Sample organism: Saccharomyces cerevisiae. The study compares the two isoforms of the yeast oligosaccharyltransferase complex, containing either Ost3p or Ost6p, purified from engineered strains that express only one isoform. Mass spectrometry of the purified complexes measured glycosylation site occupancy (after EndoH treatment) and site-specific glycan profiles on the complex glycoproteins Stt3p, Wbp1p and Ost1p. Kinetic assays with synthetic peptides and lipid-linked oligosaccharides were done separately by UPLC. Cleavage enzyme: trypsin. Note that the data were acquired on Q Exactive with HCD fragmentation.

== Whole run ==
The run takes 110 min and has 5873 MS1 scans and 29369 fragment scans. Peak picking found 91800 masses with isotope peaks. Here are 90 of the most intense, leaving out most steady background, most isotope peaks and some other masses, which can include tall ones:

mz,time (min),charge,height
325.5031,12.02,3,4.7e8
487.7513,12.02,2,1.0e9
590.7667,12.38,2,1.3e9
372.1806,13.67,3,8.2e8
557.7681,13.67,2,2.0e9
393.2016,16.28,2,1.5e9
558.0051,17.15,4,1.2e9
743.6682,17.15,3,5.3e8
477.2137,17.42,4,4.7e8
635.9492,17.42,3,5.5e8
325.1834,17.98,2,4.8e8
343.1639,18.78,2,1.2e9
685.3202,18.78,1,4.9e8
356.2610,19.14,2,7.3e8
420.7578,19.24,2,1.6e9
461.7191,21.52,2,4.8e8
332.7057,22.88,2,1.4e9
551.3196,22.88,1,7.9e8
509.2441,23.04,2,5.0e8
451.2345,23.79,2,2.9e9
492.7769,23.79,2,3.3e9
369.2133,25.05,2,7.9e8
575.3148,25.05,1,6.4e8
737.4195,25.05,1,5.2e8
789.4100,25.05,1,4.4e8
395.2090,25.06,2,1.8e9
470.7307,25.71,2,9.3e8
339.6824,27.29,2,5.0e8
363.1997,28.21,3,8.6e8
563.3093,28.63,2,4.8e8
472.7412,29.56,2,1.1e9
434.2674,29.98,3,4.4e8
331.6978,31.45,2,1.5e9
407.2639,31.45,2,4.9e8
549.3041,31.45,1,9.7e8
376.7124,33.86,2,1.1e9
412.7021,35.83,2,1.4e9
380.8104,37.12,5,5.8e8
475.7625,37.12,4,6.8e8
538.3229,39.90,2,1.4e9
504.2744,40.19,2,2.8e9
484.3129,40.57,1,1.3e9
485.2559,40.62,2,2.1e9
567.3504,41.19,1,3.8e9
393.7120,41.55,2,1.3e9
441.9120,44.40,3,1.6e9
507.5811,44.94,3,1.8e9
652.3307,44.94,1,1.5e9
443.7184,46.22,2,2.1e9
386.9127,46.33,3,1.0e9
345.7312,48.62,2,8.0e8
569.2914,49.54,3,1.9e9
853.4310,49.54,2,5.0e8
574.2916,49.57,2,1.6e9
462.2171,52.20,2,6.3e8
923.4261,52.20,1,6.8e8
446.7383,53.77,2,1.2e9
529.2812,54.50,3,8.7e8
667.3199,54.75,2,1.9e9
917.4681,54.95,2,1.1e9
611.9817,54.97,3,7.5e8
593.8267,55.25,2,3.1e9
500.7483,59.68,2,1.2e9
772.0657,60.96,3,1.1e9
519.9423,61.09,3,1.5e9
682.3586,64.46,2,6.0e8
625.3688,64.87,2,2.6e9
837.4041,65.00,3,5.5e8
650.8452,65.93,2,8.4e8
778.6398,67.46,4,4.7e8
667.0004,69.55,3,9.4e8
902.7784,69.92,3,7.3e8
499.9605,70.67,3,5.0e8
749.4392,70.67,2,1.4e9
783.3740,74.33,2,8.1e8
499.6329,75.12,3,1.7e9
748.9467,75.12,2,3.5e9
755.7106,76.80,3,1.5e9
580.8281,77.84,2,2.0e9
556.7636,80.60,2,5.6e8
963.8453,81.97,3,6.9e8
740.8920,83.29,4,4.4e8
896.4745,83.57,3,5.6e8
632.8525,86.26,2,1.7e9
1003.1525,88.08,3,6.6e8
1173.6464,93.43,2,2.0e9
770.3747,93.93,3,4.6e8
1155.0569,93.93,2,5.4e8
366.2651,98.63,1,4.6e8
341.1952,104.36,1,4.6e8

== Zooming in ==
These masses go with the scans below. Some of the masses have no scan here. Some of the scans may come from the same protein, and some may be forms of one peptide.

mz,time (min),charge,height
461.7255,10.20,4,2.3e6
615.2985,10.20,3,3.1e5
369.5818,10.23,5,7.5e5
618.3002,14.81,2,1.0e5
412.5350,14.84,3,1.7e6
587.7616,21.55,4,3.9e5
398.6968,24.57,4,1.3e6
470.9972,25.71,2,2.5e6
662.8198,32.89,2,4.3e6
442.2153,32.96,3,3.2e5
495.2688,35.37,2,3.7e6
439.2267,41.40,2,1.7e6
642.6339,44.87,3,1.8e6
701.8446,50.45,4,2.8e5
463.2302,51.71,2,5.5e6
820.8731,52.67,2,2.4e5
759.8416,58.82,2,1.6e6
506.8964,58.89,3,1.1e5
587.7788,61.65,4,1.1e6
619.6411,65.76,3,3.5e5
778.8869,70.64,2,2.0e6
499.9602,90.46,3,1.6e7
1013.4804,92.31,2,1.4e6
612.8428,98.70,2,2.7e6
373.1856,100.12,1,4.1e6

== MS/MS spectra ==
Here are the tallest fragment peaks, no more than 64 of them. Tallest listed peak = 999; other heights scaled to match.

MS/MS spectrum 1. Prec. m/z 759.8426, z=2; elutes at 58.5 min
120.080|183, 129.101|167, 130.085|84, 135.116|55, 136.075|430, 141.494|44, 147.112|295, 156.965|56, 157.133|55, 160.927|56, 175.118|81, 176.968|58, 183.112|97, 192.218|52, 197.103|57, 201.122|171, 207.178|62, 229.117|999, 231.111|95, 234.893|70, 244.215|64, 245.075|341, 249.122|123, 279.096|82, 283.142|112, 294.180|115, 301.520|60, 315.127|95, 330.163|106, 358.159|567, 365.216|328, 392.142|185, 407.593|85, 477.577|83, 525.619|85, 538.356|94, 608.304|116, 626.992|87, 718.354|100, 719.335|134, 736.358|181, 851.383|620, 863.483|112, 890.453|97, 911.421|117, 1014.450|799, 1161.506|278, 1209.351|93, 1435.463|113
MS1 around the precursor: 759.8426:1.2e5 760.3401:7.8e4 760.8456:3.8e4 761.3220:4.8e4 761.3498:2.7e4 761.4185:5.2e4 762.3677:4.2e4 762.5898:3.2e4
Fragment assignments: 147.112 is y1 | 294.180 is y2 | 365.216 is y3 | 608.304 is y5 | 736.358 is y6 | 851.383 is y7 | 1014.450 is y8 | 1161.506 is y9 | 229.117 is b2 | 358.159 is b3 | 129.101 is y1-H2O | 130.085 is y1-NH3 | 718.354 is y6-H2O | 719.335 is y6-NH3 | 201.122 is a2 | 330.163 is a3 | 245.075 is DE internal | 279.096 is YD internal | 315.127 is NEA internal | 392.142 is DEF internal | 120.080 is imm(F) | 136.075 is imm(Y)
Proposed peptide: IDEFYDQNEAFK
How sure: very high, 99%

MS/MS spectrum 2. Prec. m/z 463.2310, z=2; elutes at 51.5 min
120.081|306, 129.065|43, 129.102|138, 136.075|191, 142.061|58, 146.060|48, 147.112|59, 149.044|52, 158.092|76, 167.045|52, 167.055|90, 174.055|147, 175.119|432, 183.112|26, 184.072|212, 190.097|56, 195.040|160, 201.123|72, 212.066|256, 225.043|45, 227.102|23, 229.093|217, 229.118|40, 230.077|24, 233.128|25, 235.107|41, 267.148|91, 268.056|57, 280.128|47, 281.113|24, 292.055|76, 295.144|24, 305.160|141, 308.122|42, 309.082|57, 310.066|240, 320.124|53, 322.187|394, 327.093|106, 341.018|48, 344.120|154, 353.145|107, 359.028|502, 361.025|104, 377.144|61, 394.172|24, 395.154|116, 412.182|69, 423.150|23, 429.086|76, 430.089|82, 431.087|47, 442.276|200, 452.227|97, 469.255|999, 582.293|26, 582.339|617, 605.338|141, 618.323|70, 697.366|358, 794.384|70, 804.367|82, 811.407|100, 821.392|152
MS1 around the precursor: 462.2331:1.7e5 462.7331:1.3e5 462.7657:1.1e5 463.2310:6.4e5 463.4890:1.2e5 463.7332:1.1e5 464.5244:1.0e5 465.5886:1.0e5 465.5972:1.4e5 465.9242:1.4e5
Fragment assignments: 175.119 is y1 | 322.187 is y2 | 469.255 is y3 | 582.339 is y4 | 697.366 is y5 | 811.407 is y6 | 229.093 is b2 | 344.120 is b3 | 158.092 is y1-NH3 | 305.160 is y2-NH3 | 452.227 is y3-NH3 | 794.384 is y6-NH3 | 212.066 is b2-NH3 | 327.093 is b3-NH3 | 201.123 is DI-CO internal | 229.118 is DI internal | 230.077 is ND internal | 267.148 is FF-CO internal | 295.144 is FF internal | 120.081 is imm(F)
Proposed peptide: NNDIFFR
How sure: very high, 99%

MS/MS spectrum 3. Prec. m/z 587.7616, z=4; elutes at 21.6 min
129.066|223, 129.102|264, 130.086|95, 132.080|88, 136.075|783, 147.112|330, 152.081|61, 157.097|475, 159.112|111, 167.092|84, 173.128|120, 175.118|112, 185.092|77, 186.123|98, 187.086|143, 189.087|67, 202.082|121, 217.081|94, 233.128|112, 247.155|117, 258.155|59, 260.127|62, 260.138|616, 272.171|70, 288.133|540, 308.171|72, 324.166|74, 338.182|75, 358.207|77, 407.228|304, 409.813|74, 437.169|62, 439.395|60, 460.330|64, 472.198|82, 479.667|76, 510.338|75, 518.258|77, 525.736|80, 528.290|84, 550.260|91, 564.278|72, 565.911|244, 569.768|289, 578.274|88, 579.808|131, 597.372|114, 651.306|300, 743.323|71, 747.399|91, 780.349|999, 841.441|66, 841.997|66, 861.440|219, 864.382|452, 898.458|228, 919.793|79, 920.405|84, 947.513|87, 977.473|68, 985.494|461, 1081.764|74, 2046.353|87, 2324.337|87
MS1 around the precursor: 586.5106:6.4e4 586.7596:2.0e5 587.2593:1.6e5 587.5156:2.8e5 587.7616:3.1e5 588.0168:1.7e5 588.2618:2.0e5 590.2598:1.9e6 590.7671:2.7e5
Fragment assignments: 147.112 is y1 | 510.338 is y4 | 597.372 is y5 | 841.441 is y7 | 898.458 is y8 | 985.494 is y9 | 185.092 is b2 | 129.102 is y1-H2O | 130.086 is y1-NH3 | 157.097 is a2
Proposed peptide: SPTSEETHSSM(ox)TASGEDSHLLK isolated at M+1
How sure: high, 90%

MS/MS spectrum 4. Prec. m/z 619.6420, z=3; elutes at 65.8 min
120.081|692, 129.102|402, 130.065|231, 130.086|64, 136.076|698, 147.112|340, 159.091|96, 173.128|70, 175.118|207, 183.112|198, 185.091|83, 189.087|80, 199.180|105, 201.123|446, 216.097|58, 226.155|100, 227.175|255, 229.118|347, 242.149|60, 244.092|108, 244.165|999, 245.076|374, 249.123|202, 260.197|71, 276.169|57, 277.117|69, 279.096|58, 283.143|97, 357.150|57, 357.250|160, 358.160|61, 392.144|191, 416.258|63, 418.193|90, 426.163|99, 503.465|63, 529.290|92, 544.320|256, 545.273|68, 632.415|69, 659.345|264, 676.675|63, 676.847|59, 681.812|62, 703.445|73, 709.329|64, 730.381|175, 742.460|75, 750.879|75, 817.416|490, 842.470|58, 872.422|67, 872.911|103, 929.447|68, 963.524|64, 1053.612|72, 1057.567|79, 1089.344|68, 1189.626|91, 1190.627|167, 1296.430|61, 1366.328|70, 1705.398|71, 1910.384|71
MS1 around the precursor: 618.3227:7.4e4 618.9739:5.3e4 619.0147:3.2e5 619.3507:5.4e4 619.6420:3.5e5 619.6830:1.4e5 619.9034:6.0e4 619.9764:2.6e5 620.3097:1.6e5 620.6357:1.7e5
Compared with scan 1, the neutral mass is about 338.23 Da heavier. The peaks in common include that scan's b2, b3 and y1. Shifted by that mass: scan 1's y2 to 632.415 (y5 here), y3 to 703.445 (y6 here), y7 to 1189.626 (y10 here).
Fragment assignments: 147.112 is y1 | 244.165 is y2 | 357.250 is y3 | 632.415 is y5 | 703.445 is y6 | 1189.626 is y10 | 676.847 is y11(2+) | 872.422 is y14(2+) | 229.118 is b2 | 358.160 is b3 | 129.102 is y1-H2O | 130.086 is y1-NH3 | 226.155 is y2-H2O | 1057.567 is y9-NH3 | 529.290 is y9-NH3(2+) | 201.123 is a2 | 216.097 is DQ-CO internal | 244.092 is DQ internal | 245.076 is DE internal | 249.123 is EF-CO internal | 276.169 is FK internal | 277.117 is EF internal | 279.096 is YD internal | 392.144 is DEF internal | 426.163 is FYD internal | 120.081 is imm(F) | 136.076 is imm(Y)
Proposed peptide: IDEFYDQNEAFKLPK
How sure: very high, 99%

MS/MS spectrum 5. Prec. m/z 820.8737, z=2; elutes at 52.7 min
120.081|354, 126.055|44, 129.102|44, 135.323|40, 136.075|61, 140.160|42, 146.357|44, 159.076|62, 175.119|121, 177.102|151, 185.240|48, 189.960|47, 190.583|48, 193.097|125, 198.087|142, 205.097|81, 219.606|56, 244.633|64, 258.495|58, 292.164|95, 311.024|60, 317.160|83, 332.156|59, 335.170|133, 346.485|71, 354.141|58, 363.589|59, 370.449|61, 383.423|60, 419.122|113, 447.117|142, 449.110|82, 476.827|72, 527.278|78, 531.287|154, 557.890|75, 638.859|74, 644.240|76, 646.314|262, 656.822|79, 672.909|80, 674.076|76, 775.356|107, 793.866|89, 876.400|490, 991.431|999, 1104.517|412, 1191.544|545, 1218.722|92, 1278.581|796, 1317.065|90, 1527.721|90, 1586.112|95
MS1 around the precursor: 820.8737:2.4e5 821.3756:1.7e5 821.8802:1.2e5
Fragment assignments: 175.119 is y1 | 531.287 is y4 | 646.314 is y5 | 775.356 is y6 | 876.400 is y7 | 991.431 is y8 | 1104.517 is y9 | 1191.544 is y10 | 1278.581 is y11 | 159.076 is b2 | 198.087 is b3-H2O | 177.102 is GF-CO internal | 205.097 is GF internal | 120.081 is imm(F)
Proposed peptide: GTGFSSIDTEDENLR
How sure: very high, 99%

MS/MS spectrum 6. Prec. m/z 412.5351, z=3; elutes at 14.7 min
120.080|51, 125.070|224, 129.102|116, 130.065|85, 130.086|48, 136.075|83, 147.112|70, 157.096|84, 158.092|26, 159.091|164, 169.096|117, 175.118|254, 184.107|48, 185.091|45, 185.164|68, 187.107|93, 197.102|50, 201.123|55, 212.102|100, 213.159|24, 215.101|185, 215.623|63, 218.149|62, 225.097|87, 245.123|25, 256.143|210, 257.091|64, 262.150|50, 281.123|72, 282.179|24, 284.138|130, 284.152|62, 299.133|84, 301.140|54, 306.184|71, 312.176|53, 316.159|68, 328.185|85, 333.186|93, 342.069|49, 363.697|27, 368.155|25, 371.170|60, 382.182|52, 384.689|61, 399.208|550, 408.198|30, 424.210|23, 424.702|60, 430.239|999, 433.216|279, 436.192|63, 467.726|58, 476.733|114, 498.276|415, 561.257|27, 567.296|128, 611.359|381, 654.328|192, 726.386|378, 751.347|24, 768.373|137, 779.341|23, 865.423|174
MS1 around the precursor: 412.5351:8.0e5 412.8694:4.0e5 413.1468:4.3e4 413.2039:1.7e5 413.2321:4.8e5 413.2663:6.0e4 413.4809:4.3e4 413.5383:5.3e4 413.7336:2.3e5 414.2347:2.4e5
Fragment assignments: 175.118 is y1 | 262.150 is y2 | 333.186 is y3 | 430.239 is y4 | 215.623 is y4(2+) | 567.296 is y5 | 284.152 is y5(2+) | 654.328 is y6 | 768.373 is y7 | 384.689 is y7(2+) | 865.423 is y8 | 433.216 is y8(2+) | 476.733 is y9(2+) | 284.138 is b2 | 371.170 is b3 | 158.092 is y1-NH3 | 245.123 is y2-NH3 | 316.159 is y3-NH3 | 751.347 is y7-NH3 | 424.210 is y8-H2O(2+) | 424.702 is y8-NH3(2+) | 467.726 is y9-H2O(2+) | 561.257 is y10-NH3(2+) | 256.143 is a2 | 157.096 is SP-CO internal | 169.096 is PA internal | 184.107 is PN-CO internal | 185.091 is SP internal | 197.102 is SH-CO internal | 212.102 is PN internal | 225.097 is SH internal | 281.123 is SPN-H2O internal | 299.133 is SPN internal | 436.192 is PNSH internal | 159.091 is imm(W)
Proposed peptide: PWSPNSHPASR
How sure: very high, 99%

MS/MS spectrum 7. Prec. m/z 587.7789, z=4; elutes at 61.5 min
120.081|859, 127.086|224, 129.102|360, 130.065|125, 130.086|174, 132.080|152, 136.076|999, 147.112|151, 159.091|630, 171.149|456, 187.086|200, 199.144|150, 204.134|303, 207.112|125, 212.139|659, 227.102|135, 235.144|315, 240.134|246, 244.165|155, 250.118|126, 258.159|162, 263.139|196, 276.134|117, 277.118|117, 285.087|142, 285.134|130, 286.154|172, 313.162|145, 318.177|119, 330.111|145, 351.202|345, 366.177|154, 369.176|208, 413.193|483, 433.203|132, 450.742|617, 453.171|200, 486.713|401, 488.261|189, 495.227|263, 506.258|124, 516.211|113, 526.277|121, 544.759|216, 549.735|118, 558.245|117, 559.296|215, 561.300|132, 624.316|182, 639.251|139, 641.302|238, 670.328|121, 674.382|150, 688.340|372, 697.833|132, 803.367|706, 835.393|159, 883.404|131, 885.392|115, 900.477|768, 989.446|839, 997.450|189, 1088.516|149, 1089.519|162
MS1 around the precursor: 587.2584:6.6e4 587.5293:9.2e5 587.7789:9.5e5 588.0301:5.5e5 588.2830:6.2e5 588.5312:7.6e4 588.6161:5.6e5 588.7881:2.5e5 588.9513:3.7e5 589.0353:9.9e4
Fragment assignments: 147.112 is y1 | 204.134 is y2 | 351.202 is y3 | 488.261 is y4 | 559.296 is y5 | 688.340 is y6 | 803.367 is y7 | 989.446 is y8 | 495.227 is y8(2+) | 1088.516 is y9 | 544.759 is y9(2+) | 276.134 is b2 | 413.193 is b3 | 526.277 is b4 | 641.302 is b5 | 883.404 is b7 | 997.450 is b8 | 129.102 is y1-H2O | 130.086 is y1-NH3 | 670.328 is y6-H2O | 486.713 is y8-NH3(2+) | 433.203 is b7-H2O(2+) | 171.149 is VV-CO internal | 199.144 is VV internal | 235.144 is YV-CO internal | 258.159 is VW-CO internal | 263.139 is YV internal | 285.134 is HF internal | 286.154 is VW internal | 366.177 is HID internal | 453.171 is DEAH internal | 120.081 is imm(F) | 136.076 is imm(Y) | 159.091 is imm(W) | 1089.519 is y9 isotope
Proposed peptide: FQHIDQNNYVVWDEAHFGK isolated at M+1
How sure: very high, 99%

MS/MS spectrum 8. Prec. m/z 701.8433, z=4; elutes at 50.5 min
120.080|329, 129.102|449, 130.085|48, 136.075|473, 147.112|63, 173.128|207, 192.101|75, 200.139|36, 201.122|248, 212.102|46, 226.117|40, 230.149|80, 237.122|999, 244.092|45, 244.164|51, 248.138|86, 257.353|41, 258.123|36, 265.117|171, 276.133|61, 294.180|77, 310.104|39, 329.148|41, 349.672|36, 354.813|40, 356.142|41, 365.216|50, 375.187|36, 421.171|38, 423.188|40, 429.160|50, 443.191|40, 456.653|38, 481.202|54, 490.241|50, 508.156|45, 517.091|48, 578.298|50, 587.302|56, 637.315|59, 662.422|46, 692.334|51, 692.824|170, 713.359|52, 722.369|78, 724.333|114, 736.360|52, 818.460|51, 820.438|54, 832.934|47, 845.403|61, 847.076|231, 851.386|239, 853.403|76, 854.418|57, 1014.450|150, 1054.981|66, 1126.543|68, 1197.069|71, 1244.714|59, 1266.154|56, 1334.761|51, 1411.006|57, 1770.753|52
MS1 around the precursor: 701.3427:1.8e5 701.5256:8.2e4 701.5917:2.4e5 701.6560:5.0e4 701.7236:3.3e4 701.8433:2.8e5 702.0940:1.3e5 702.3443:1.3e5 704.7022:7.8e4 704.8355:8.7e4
Fragment assignments: 147.112 is y1 | 294.180 is y2 | 365.216 is y3 | 736.360 is y6 | 851.386 is y7 | 1014.450 is y8 | 1054.981 is y17(2+) | 265.117 is b2 | 129.102 is y1-H2O | 130.085 is y1-NH3 | 237.122 is a2 | 173.128 is SL-CO internal | 201.122 is SL internal | 212.102 is PN internal | 230.149 is TK internal | 244.092 is DQ internal | 120.080 is imm(F) | 136.075 is imm(Y)
Proposed peptide: TYSLTKPNHNKIDEFYDQNEAFK isolated at M+2
How sure: high, 90%

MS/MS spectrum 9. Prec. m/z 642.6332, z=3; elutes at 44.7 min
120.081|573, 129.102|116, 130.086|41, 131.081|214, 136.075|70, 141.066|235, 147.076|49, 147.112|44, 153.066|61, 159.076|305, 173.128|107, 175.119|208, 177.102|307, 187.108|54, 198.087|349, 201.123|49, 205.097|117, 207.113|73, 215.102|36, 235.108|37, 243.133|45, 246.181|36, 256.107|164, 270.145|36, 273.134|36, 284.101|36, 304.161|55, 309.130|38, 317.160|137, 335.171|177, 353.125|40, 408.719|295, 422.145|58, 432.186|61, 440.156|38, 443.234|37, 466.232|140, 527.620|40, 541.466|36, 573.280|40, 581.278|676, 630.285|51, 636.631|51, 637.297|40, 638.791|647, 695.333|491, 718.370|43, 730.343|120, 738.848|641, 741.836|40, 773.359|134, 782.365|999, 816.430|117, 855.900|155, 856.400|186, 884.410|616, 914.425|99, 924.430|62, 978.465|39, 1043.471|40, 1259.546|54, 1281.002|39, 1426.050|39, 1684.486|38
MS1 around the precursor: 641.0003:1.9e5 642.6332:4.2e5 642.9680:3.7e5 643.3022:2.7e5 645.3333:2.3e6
Against scan 5, the neutral mass is about 285.14 Da heavier. Recurring here: that scan's b2 and y1. Shifted by that mass: that scan's y4 to 816.430 (y6 here).
Fragment assignments: 175.119 is y1 | 304.161 is y2 | 816.430 is y6 | 408.719 is y6(2+) | 466.232 is y7(2+) | 581.278 is y9(2+) | 638.791 is y10(2+) | 695.333 is y11(2+) | 738.848 is y12(2+) | 782.365 is y13(2+) | 855.900 is y14(2+) | 884.410 is y15(2+) | 159.076 is b2 | 443.234 is y3-NH3 | 914.425 is y7-NH3 | 1043.471 is y8-NH3 | 1259.546 is y10-NH3 | 773.359 is y13-H2O(2+) | 141.066 is b2-H2O | 198.087 is b3-H2O | 432.186 is b5-H2O | 131.081 is a2 | 636.631 is prec-H2O(3+) | 173.128 is SI-CO internal | 177.102 is GF-CO internal | 201.123 is SI internal | 205.097 is GF internal | 207.113 is FS-CO internal | 235.108 is FS internal | 120.081 is imm(F) | 856.400 is y14(2+) isotope
Proposed peptide: GTGFSSIDTEDENLRER
How sure: very high, 99%

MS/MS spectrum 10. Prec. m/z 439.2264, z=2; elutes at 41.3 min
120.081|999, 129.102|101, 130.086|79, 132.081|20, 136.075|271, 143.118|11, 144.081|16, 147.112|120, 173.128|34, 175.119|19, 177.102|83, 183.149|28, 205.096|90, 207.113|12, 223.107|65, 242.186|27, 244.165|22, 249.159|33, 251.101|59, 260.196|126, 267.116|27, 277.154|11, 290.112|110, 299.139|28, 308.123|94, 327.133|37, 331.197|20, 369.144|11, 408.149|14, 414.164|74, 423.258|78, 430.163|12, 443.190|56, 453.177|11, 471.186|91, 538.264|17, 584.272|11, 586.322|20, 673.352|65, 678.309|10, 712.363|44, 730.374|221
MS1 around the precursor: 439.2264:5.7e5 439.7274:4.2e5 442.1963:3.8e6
Fragment assignments: 147.112 is y1 | 260.196 is y2 | 423.258 is y3 | 586.322 is y4 | 673.352 is y5 | 730.374 is y6 | 205.096 is b2 | 129.102 is y1-H2O | 130.086 is y1-NH3 | 242.186 is y2-H2O | 712.363 is y6-H2O | 177.102 is a2 | 223.107 is SY-CO internal | 249.159 is YI-CO internal | 251.101 is SY internal | 277.154 is YI internal | 290.112 is GSY-H2O internal | 299.139 is YY-CO internal | 308.123 is GSY internal | 327.133 is YY internal | 414.164 is SYY internal | 471.186 is GSYY internal | 120.081 is imm(F) | 136.075 is imm(Y)
Proposed peptide: FGSYYIK
How sure: very high, 99%

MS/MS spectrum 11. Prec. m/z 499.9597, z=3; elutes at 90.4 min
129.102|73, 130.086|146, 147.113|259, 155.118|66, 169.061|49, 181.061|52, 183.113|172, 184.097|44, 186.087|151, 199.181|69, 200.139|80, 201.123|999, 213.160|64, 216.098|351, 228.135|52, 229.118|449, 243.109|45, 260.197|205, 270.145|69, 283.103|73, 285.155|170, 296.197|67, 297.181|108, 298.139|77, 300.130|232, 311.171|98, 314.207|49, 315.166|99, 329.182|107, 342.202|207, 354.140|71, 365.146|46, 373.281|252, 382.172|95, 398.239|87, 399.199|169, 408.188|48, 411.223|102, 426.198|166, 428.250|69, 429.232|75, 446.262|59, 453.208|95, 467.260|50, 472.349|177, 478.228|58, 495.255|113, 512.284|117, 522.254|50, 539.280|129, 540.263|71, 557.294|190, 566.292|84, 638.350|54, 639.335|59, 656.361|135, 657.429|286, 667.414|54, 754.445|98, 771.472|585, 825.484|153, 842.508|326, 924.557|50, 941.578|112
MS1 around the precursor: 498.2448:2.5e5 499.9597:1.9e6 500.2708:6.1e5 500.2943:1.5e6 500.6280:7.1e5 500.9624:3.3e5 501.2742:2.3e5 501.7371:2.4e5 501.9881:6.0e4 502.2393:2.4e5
Fragment assignments: nothing assigned
Proposed peptide: unknown

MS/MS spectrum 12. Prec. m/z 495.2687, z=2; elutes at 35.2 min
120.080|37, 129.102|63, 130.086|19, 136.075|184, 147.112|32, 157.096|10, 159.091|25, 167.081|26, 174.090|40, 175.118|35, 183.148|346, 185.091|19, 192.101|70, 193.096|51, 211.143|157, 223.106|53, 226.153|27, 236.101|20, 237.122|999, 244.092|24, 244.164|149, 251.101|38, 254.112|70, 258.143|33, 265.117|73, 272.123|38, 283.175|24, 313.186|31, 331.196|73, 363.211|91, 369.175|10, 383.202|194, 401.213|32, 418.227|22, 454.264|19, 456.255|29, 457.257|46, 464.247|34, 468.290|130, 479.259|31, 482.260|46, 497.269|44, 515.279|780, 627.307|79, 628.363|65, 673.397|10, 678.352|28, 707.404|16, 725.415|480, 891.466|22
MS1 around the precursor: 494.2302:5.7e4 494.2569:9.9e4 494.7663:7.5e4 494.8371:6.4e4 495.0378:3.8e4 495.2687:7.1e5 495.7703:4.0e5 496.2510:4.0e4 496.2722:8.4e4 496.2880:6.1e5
Fragment assignments: 147.112 is y1 | 244.164 is y2 | 331.196 is y3 | 418.227 is y4 | 515.279 is y5 | 258.143 is y5(2+) | 628.363 is y6 | 725.415 is y7 | 363.211 is y7(2+) | 265.117 is b2 | 129.102 is y1-H2O | 130.086 is y1-NH3 | 226.153 is y2-H2O | 313.186 is y3-H2O | 497.269 is y5-H2O | 707.404 is y7-H2O | 237.122 is a2 | 157.096 is PS-CO internal | 167.081 is PS-H2O internal | 183.148 is PL-CO internal | 185.091 is PS internal | 211.143 is PL internal | 254.112 is PSS-H2O internal | 272.123 is PSS internal | 369.175 is PSSP internal | 482.260 is PLPSS internal | 136.075 is imm(Y)
Proposed peptide: TYPLPSSPK
How sure: very high, 99%

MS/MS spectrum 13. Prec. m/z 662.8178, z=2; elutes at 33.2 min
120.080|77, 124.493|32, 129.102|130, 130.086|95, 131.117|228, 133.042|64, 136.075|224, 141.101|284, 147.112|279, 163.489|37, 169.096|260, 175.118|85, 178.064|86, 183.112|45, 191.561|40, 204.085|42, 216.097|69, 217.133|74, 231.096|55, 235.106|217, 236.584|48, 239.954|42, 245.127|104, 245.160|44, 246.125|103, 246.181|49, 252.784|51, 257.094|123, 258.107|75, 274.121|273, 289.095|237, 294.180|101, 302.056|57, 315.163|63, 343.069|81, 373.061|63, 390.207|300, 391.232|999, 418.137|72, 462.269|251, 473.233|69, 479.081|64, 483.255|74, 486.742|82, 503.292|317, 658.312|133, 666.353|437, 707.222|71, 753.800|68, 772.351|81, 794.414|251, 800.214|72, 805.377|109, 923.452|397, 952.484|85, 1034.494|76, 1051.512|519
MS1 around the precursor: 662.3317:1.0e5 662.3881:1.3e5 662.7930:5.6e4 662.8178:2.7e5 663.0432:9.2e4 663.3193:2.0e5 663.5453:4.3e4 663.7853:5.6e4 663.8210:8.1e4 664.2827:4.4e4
Fragment assignments: 175.118 is y1 | 390.207 is y3 | 503.292 is y4 | 666.353 is y5 | 794.414 is y6 | 923.452 is y7 | 1051.512 is y8 | 274.121 is b2 | 1034.494 is y8-NH3 | 246.125 is a2 | 418.137 is C(cam)QE internal | 133.042 is imm(C(cam)) | 136.075 is imm(Y)
Proposed peptide: IC(cam)QEQYLTNR
How sure: very high, 99%

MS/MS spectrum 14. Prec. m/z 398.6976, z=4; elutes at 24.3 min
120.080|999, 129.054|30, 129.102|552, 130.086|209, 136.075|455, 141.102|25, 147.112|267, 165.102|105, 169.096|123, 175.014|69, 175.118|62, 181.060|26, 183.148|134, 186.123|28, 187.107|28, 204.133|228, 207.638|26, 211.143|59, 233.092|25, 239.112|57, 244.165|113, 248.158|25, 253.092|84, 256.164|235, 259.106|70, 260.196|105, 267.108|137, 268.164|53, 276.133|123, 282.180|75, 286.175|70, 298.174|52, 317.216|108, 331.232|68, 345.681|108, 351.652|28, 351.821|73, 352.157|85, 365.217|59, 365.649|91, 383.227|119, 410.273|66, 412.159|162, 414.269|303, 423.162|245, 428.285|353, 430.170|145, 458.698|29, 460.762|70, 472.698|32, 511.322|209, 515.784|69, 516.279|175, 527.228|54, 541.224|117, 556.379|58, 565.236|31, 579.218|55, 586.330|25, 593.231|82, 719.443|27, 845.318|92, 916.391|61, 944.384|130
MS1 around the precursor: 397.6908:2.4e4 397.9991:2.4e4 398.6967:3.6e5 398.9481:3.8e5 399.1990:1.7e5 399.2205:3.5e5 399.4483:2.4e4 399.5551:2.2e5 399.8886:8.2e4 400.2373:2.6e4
Fragment assignments: 147.112 is y1 | 204.133 is y2 | 317.216 is y3 | 414.269 is y4 | 207.638 is y4(2+) | 511.322 is y5 | 256.164 is y5(2+) | 267.108 is b2 | 430.170 is b3 | 593.231 is b4 | 365.649 is b5(2+) | 845.318 is b6 | 423.162 is b6(2+) | 944.384 is b7 | 472.698 is b7(2+) | 541.224 is b8(2+) | 129.102 is y1-H2O | 130.086 is y1-NH3 | 186.123 is y2-H2O | 187.107 is y2-NH3 | 412.159 is b3-H2O | 239.112 is a2 | 565.236 is a4 | 916.391 is a7 | 183.148 is PL-CO internal | 211.143 is PL internal | 253.092 is HD internal | 268.164 is PLG internal | 352.157 is HDV internal | 365.217 is PPLG internal | 579.218 is YYHD internal | 136.075 is imm(Y)
Proposed peptide: HEYYHDVHPPLGK
How sure: very high, 99%
Looks chimeric with: FQNSYKPALK (3+), giving 260.196 is y2 | 276.133 is b2 | 331.232 is y3 | 428.285 is y4 | 556.379 is y5 | 719.443 is y6

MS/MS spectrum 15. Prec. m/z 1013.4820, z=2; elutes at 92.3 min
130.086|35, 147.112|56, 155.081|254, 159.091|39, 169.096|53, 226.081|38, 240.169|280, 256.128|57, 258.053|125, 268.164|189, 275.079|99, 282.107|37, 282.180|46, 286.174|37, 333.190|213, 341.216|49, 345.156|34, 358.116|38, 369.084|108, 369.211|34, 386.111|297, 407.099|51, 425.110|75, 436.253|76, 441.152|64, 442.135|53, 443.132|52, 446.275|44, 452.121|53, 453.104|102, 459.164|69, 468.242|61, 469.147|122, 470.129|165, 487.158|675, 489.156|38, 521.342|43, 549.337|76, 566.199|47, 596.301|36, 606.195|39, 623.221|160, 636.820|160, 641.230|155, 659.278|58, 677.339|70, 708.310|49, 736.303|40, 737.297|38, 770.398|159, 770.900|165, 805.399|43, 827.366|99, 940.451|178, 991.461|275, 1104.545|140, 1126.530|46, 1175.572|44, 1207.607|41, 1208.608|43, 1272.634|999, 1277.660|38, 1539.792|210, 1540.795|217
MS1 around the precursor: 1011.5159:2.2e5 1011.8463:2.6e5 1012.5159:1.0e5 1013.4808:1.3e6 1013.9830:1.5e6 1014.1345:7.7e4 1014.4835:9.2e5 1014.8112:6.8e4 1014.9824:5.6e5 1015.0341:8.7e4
Fragment assignments: 147.112 is y1 | 333.190 is y2 | 446.275 is y3 | 677.339 is y5 | 805.399 is y6 | 991.461 is y8 | 1104.545 is y9 | 1175.572 is y10 | 1272.634 is y11 | 636.820 is y11(2+) | 1539.792 is y14 | 770.398 is y14(2+) | 258.053 is b2 | 386.111 is b3 | 487.158 is b4 | 641.230 is b6 | 130.086 is y1-NH3 | 369.084 is b3-NH3 | 469.147 is b4-H2O | 470.129 is b4-NH3 | 566.199 is b5-H2O | 623.221 is b6-H2O | 736.303 is b7-H2O | 358.116 is a3 | 459.164 is a4 | 155.081 is PG internal | 169.096 is PA internal | 226.081 is N(-nh3)Q internal | 256.128 is TPG internal | 268.164 is PGL internal | 282.180 is LPA internal | 345.156 is C(cam)AI internal | 369.211 is TPGL internal | 436.253 is PGLPA internal | 468.242 is PALGE internal | 549.337 is PGLPAL internal | 596.301 is PALGEQ internal | 159.091 is imm(W) | 770.900 is y14(2+) isotope | 1540.795 is y14 isotope
Proposed peptide: C(cam)N(-nh3)QTPGLPALGEQC(cam)AIWK
How sure: low, 40%
Other candidates: C(cam)NQ(-nh3)TPGLPALGEQC(cam)AIWK (very low, 30%); anything else (very low, 30%)

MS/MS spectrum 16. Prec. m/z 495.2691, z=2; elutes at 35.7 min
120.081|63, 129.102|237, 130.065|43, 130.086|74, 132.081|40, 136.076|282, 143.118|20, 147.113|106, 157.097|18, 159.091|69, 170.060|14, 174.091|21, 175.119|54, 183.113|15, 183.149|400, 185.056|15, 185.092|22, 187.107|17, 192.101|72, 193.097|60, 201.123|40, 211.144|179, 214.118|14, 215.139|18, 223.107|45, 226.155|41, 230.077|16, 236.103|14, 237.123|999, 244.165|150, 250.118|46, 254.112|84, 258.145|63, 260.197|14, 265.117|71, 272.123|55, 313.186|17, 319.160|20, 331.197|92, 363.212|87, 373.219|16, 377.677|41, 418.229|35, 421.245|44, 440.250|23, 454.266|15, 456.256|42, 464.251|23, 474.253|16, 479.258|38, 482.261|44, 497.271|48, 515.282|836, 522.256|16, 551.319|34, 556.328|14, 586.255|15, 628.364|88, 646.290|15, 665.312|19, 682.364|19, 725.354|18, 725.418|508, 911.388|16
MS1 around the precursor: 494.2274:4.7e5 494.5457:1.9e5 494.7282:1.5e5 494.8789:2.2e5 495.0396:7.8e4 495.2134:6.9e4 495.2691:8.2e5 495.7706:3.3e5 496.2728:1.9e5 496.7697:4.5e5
Same precursor as scan 12. Recurring here: that scan's y2, y3, y4, y5, y5(2+), y6, y7 and y7(2+).
Fragment assignments: 147.113 is y1 | 244.165 is y2 | 331.197 is y3 | 418.229 is y4 | 515.282 is y5 | 258.145 is y5(2+) | 628.364 is y6 | 725.418 is y7 | 363.212 is y7(2+) | 265.117 is b2 | 129.102 is y1-H2O | 130.086 is y1-NH3 | 226.155 is y2-H2O | 313.186 is y3-H2O | 497.271 is y5-H2O | 237.123 is a2 | 157.097 is PS-CO internal | 183.149 is PL-CO internal | 185.092 is PS internal | 211.144 is PL internal | 254.112 is PSS-H2O internal | 272.123 is PSS internal | 482.261 is PLPSS internal | 136.076 is imm(Y)
Proposed peptide: TYPLPSSPK
How sure: very high, 99%

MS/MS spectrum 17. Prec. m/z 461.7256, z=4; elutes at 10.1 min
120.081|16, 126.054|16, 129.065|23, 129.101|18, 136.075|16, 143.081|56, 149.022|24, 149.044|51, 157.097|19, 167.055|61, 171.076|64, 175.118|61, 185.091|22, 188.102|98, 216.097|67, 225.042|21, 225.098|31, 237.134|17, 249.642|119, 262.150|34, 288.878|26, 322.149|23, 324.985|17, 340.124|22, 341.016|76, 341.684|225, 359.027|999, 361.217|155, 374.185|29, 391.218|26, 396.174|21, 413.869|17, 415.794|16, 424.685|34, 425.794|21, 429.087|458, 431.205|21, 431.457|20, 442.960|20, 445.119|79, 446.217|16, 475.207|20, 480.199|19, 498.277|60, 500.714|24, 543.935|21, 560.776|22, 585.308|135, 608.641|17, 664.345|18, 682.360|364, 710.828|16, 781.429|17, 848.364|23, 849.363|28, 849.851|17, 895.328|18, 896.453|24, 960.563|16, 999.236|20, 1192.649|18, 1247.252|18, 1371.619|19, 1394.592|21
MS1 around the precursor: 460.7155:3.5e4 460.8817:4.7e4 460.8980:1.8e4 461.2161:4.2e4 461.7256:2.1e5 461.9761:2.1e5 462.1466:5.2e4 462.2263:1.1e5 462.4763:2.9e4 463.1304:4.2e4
Fragment assignments: 175.118 is y1 | 262.150 is y2 | 361.217 is y3 | 498.277 is y4 | 249.642 is y4(2+) | 585.308 is y5 | 682.360 is y6 | 341.684 is y6(2+) | 781.429 is y7 | 391.218 is y7(2+) | 896.453 is y8 | 560.776 is y10(2+) | 374.185 is y10(3+) | 216.097 is b2 | 664.345 is y6-H2O | 188.102 is a2 | 322.149 is PSH internal | 340.124 is SHD internal
Proposed peptide: NTGSNLHSHDVPSHVSR
How sure: very high, 99%

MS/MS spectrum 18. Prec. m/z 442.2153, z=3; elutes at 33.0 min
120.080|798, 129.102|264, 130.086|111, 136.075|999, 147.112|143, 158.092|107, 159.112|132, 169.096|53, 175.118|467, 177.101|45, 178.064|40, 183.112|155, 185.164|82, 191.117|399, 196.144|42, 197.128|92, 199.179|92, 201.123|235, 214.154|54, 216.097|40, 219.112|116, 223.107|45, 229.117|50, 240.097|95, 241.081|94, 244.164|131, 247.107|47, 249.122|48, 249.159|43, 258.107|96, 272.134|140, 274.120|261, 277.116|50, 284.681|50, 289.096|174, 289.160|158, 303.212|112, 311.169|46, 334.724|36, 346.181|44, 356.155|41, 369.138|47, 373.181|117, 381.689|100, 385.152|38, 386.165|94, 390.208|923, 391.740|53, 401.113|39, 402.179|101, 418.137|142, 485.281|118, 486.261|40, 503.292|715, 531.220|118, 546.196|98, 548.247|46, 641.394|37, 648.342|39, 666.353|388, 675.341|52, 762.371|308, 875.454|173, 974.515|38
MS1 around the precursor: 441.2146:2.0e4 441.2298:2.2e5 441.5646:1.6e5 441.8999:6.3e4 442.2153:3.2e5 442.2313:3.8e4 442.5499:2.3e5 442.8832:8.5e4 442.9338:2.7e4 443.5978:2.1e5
The same neutral mass as scan 13, in a different charge state and at about the same time. The peaks in common include scan 13's b2, y1, y3, y4 and y5.
Fragment assignments: 175.118 is y1 | 289.160 is y2 | 390.208 is y3 | 503.292 is y4 | 666.353 is y5 | 274.120 is b2 | 402.179 is b3 | 531.220 is b4 | 158.092 is y1-NH3 | 272.134 is y2-NH3 | 373.181 is y3-NH3 | 485.281 is y4-H2O | 486.261 is y4-NH3 | 648.342 is y5-H2O | 385.152 is b3-NH3 | 216.097 is TN internal | 240.097 is QE-H2O internal | 258.107 is QE internal | 289.096 is C(cam)Q internal | 386.165 is QEQ internal | 418.137 is C(cam)QE internal | 546.196 is C(cam)QEQ internal | 136.075 is imm(Y)
Proposed peptide: IC(cam)QEQYLTNR
How sure: very high, 99%
Looks chimeric with: AFEVLSNEEKR (3+), giving 219.112 is b2 | 303.212 is y2 | 675.341 is y5 | 762.371 is y6 | 875.454 is y7 | 974.515 is y8

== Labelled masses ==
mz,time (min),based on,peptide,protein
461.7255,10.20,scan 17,NTGSNLHSHDVPSHVSR,PMT6
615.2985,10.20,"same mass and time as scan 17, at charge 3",NTGSNLHSHDVPSHVSR,PMT6
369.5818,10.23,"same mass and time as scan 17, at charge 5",NTGSNLHSHDVPSHVSR,PMT6
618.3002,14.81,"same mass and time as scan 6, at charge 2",PWSPNSHPASR,BRL1
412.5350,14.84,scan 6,PWSPNSHPASR,BRL1
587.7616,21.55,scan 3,SPTSEETHSSM(ox)TASGEDSHLLK isolated at M+1,BRL1
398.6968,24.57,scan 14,HEYYHDVHPPLGK,PMT6
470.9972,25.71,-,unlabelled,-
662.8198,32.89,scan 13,IC(cam)QEQYLTNR,BRL1
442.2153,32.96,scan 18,IC(cam)QEQYLTNR,BRL1
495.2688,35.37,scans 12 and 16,TYPLPSSPK,BRL1
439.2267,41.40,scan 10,FGSYYIK,PMT6
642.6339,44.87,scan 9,GTGFSSIDTEDENLRER,PMT6
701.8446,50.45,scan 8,TYSLTKPNHNKIDEFYDQNEAFK isolated at M+2,BRL1
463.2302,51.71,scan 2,NNDIFFR,BRL1
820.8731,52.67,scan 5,GTGFSSIDTEDENLR,PMT6
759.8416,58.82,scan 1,IDEFYDQNEAFK,BRL1
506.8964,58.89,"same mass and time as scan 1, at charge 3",IDEFYDQNEAFK,BRL1
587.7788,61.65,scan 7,FQHIDQNNYVVWDEAHFGK isolated at M+1,PMT6
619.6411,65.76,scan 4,IDEFYDQNEAFKLPK,BRL1
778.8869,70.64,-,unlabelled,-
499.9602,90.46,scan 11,unlabelled,-
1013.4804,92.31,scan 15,C(cam)N(-nh3)QTPGLPALGEQC(cam)AIWK (only a guess),"BRL1, if the peptide is right"
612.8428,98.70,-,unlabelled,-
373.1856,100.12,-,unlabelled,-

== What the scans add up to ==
- Scans 1, 2, 3, 4, 6, 8, 12, 13, 16 and 18: 8 peptides of Nucleus export protein BRL1 (BRL1, P38770). These scans cover residues 253-289, 342-351, 375-381 and 440-470 of its 471 residues. Scan 15 may belong here too.
- Scans 5, 7, 9, 10, 14 and 17: 6 peptides of Dolichyl-phosphate-mannose--protein mannosyltransferase 6 (PMT6, P42934). These scans cover residues 6-22, 81-119 and 426-442 of its 759 residues.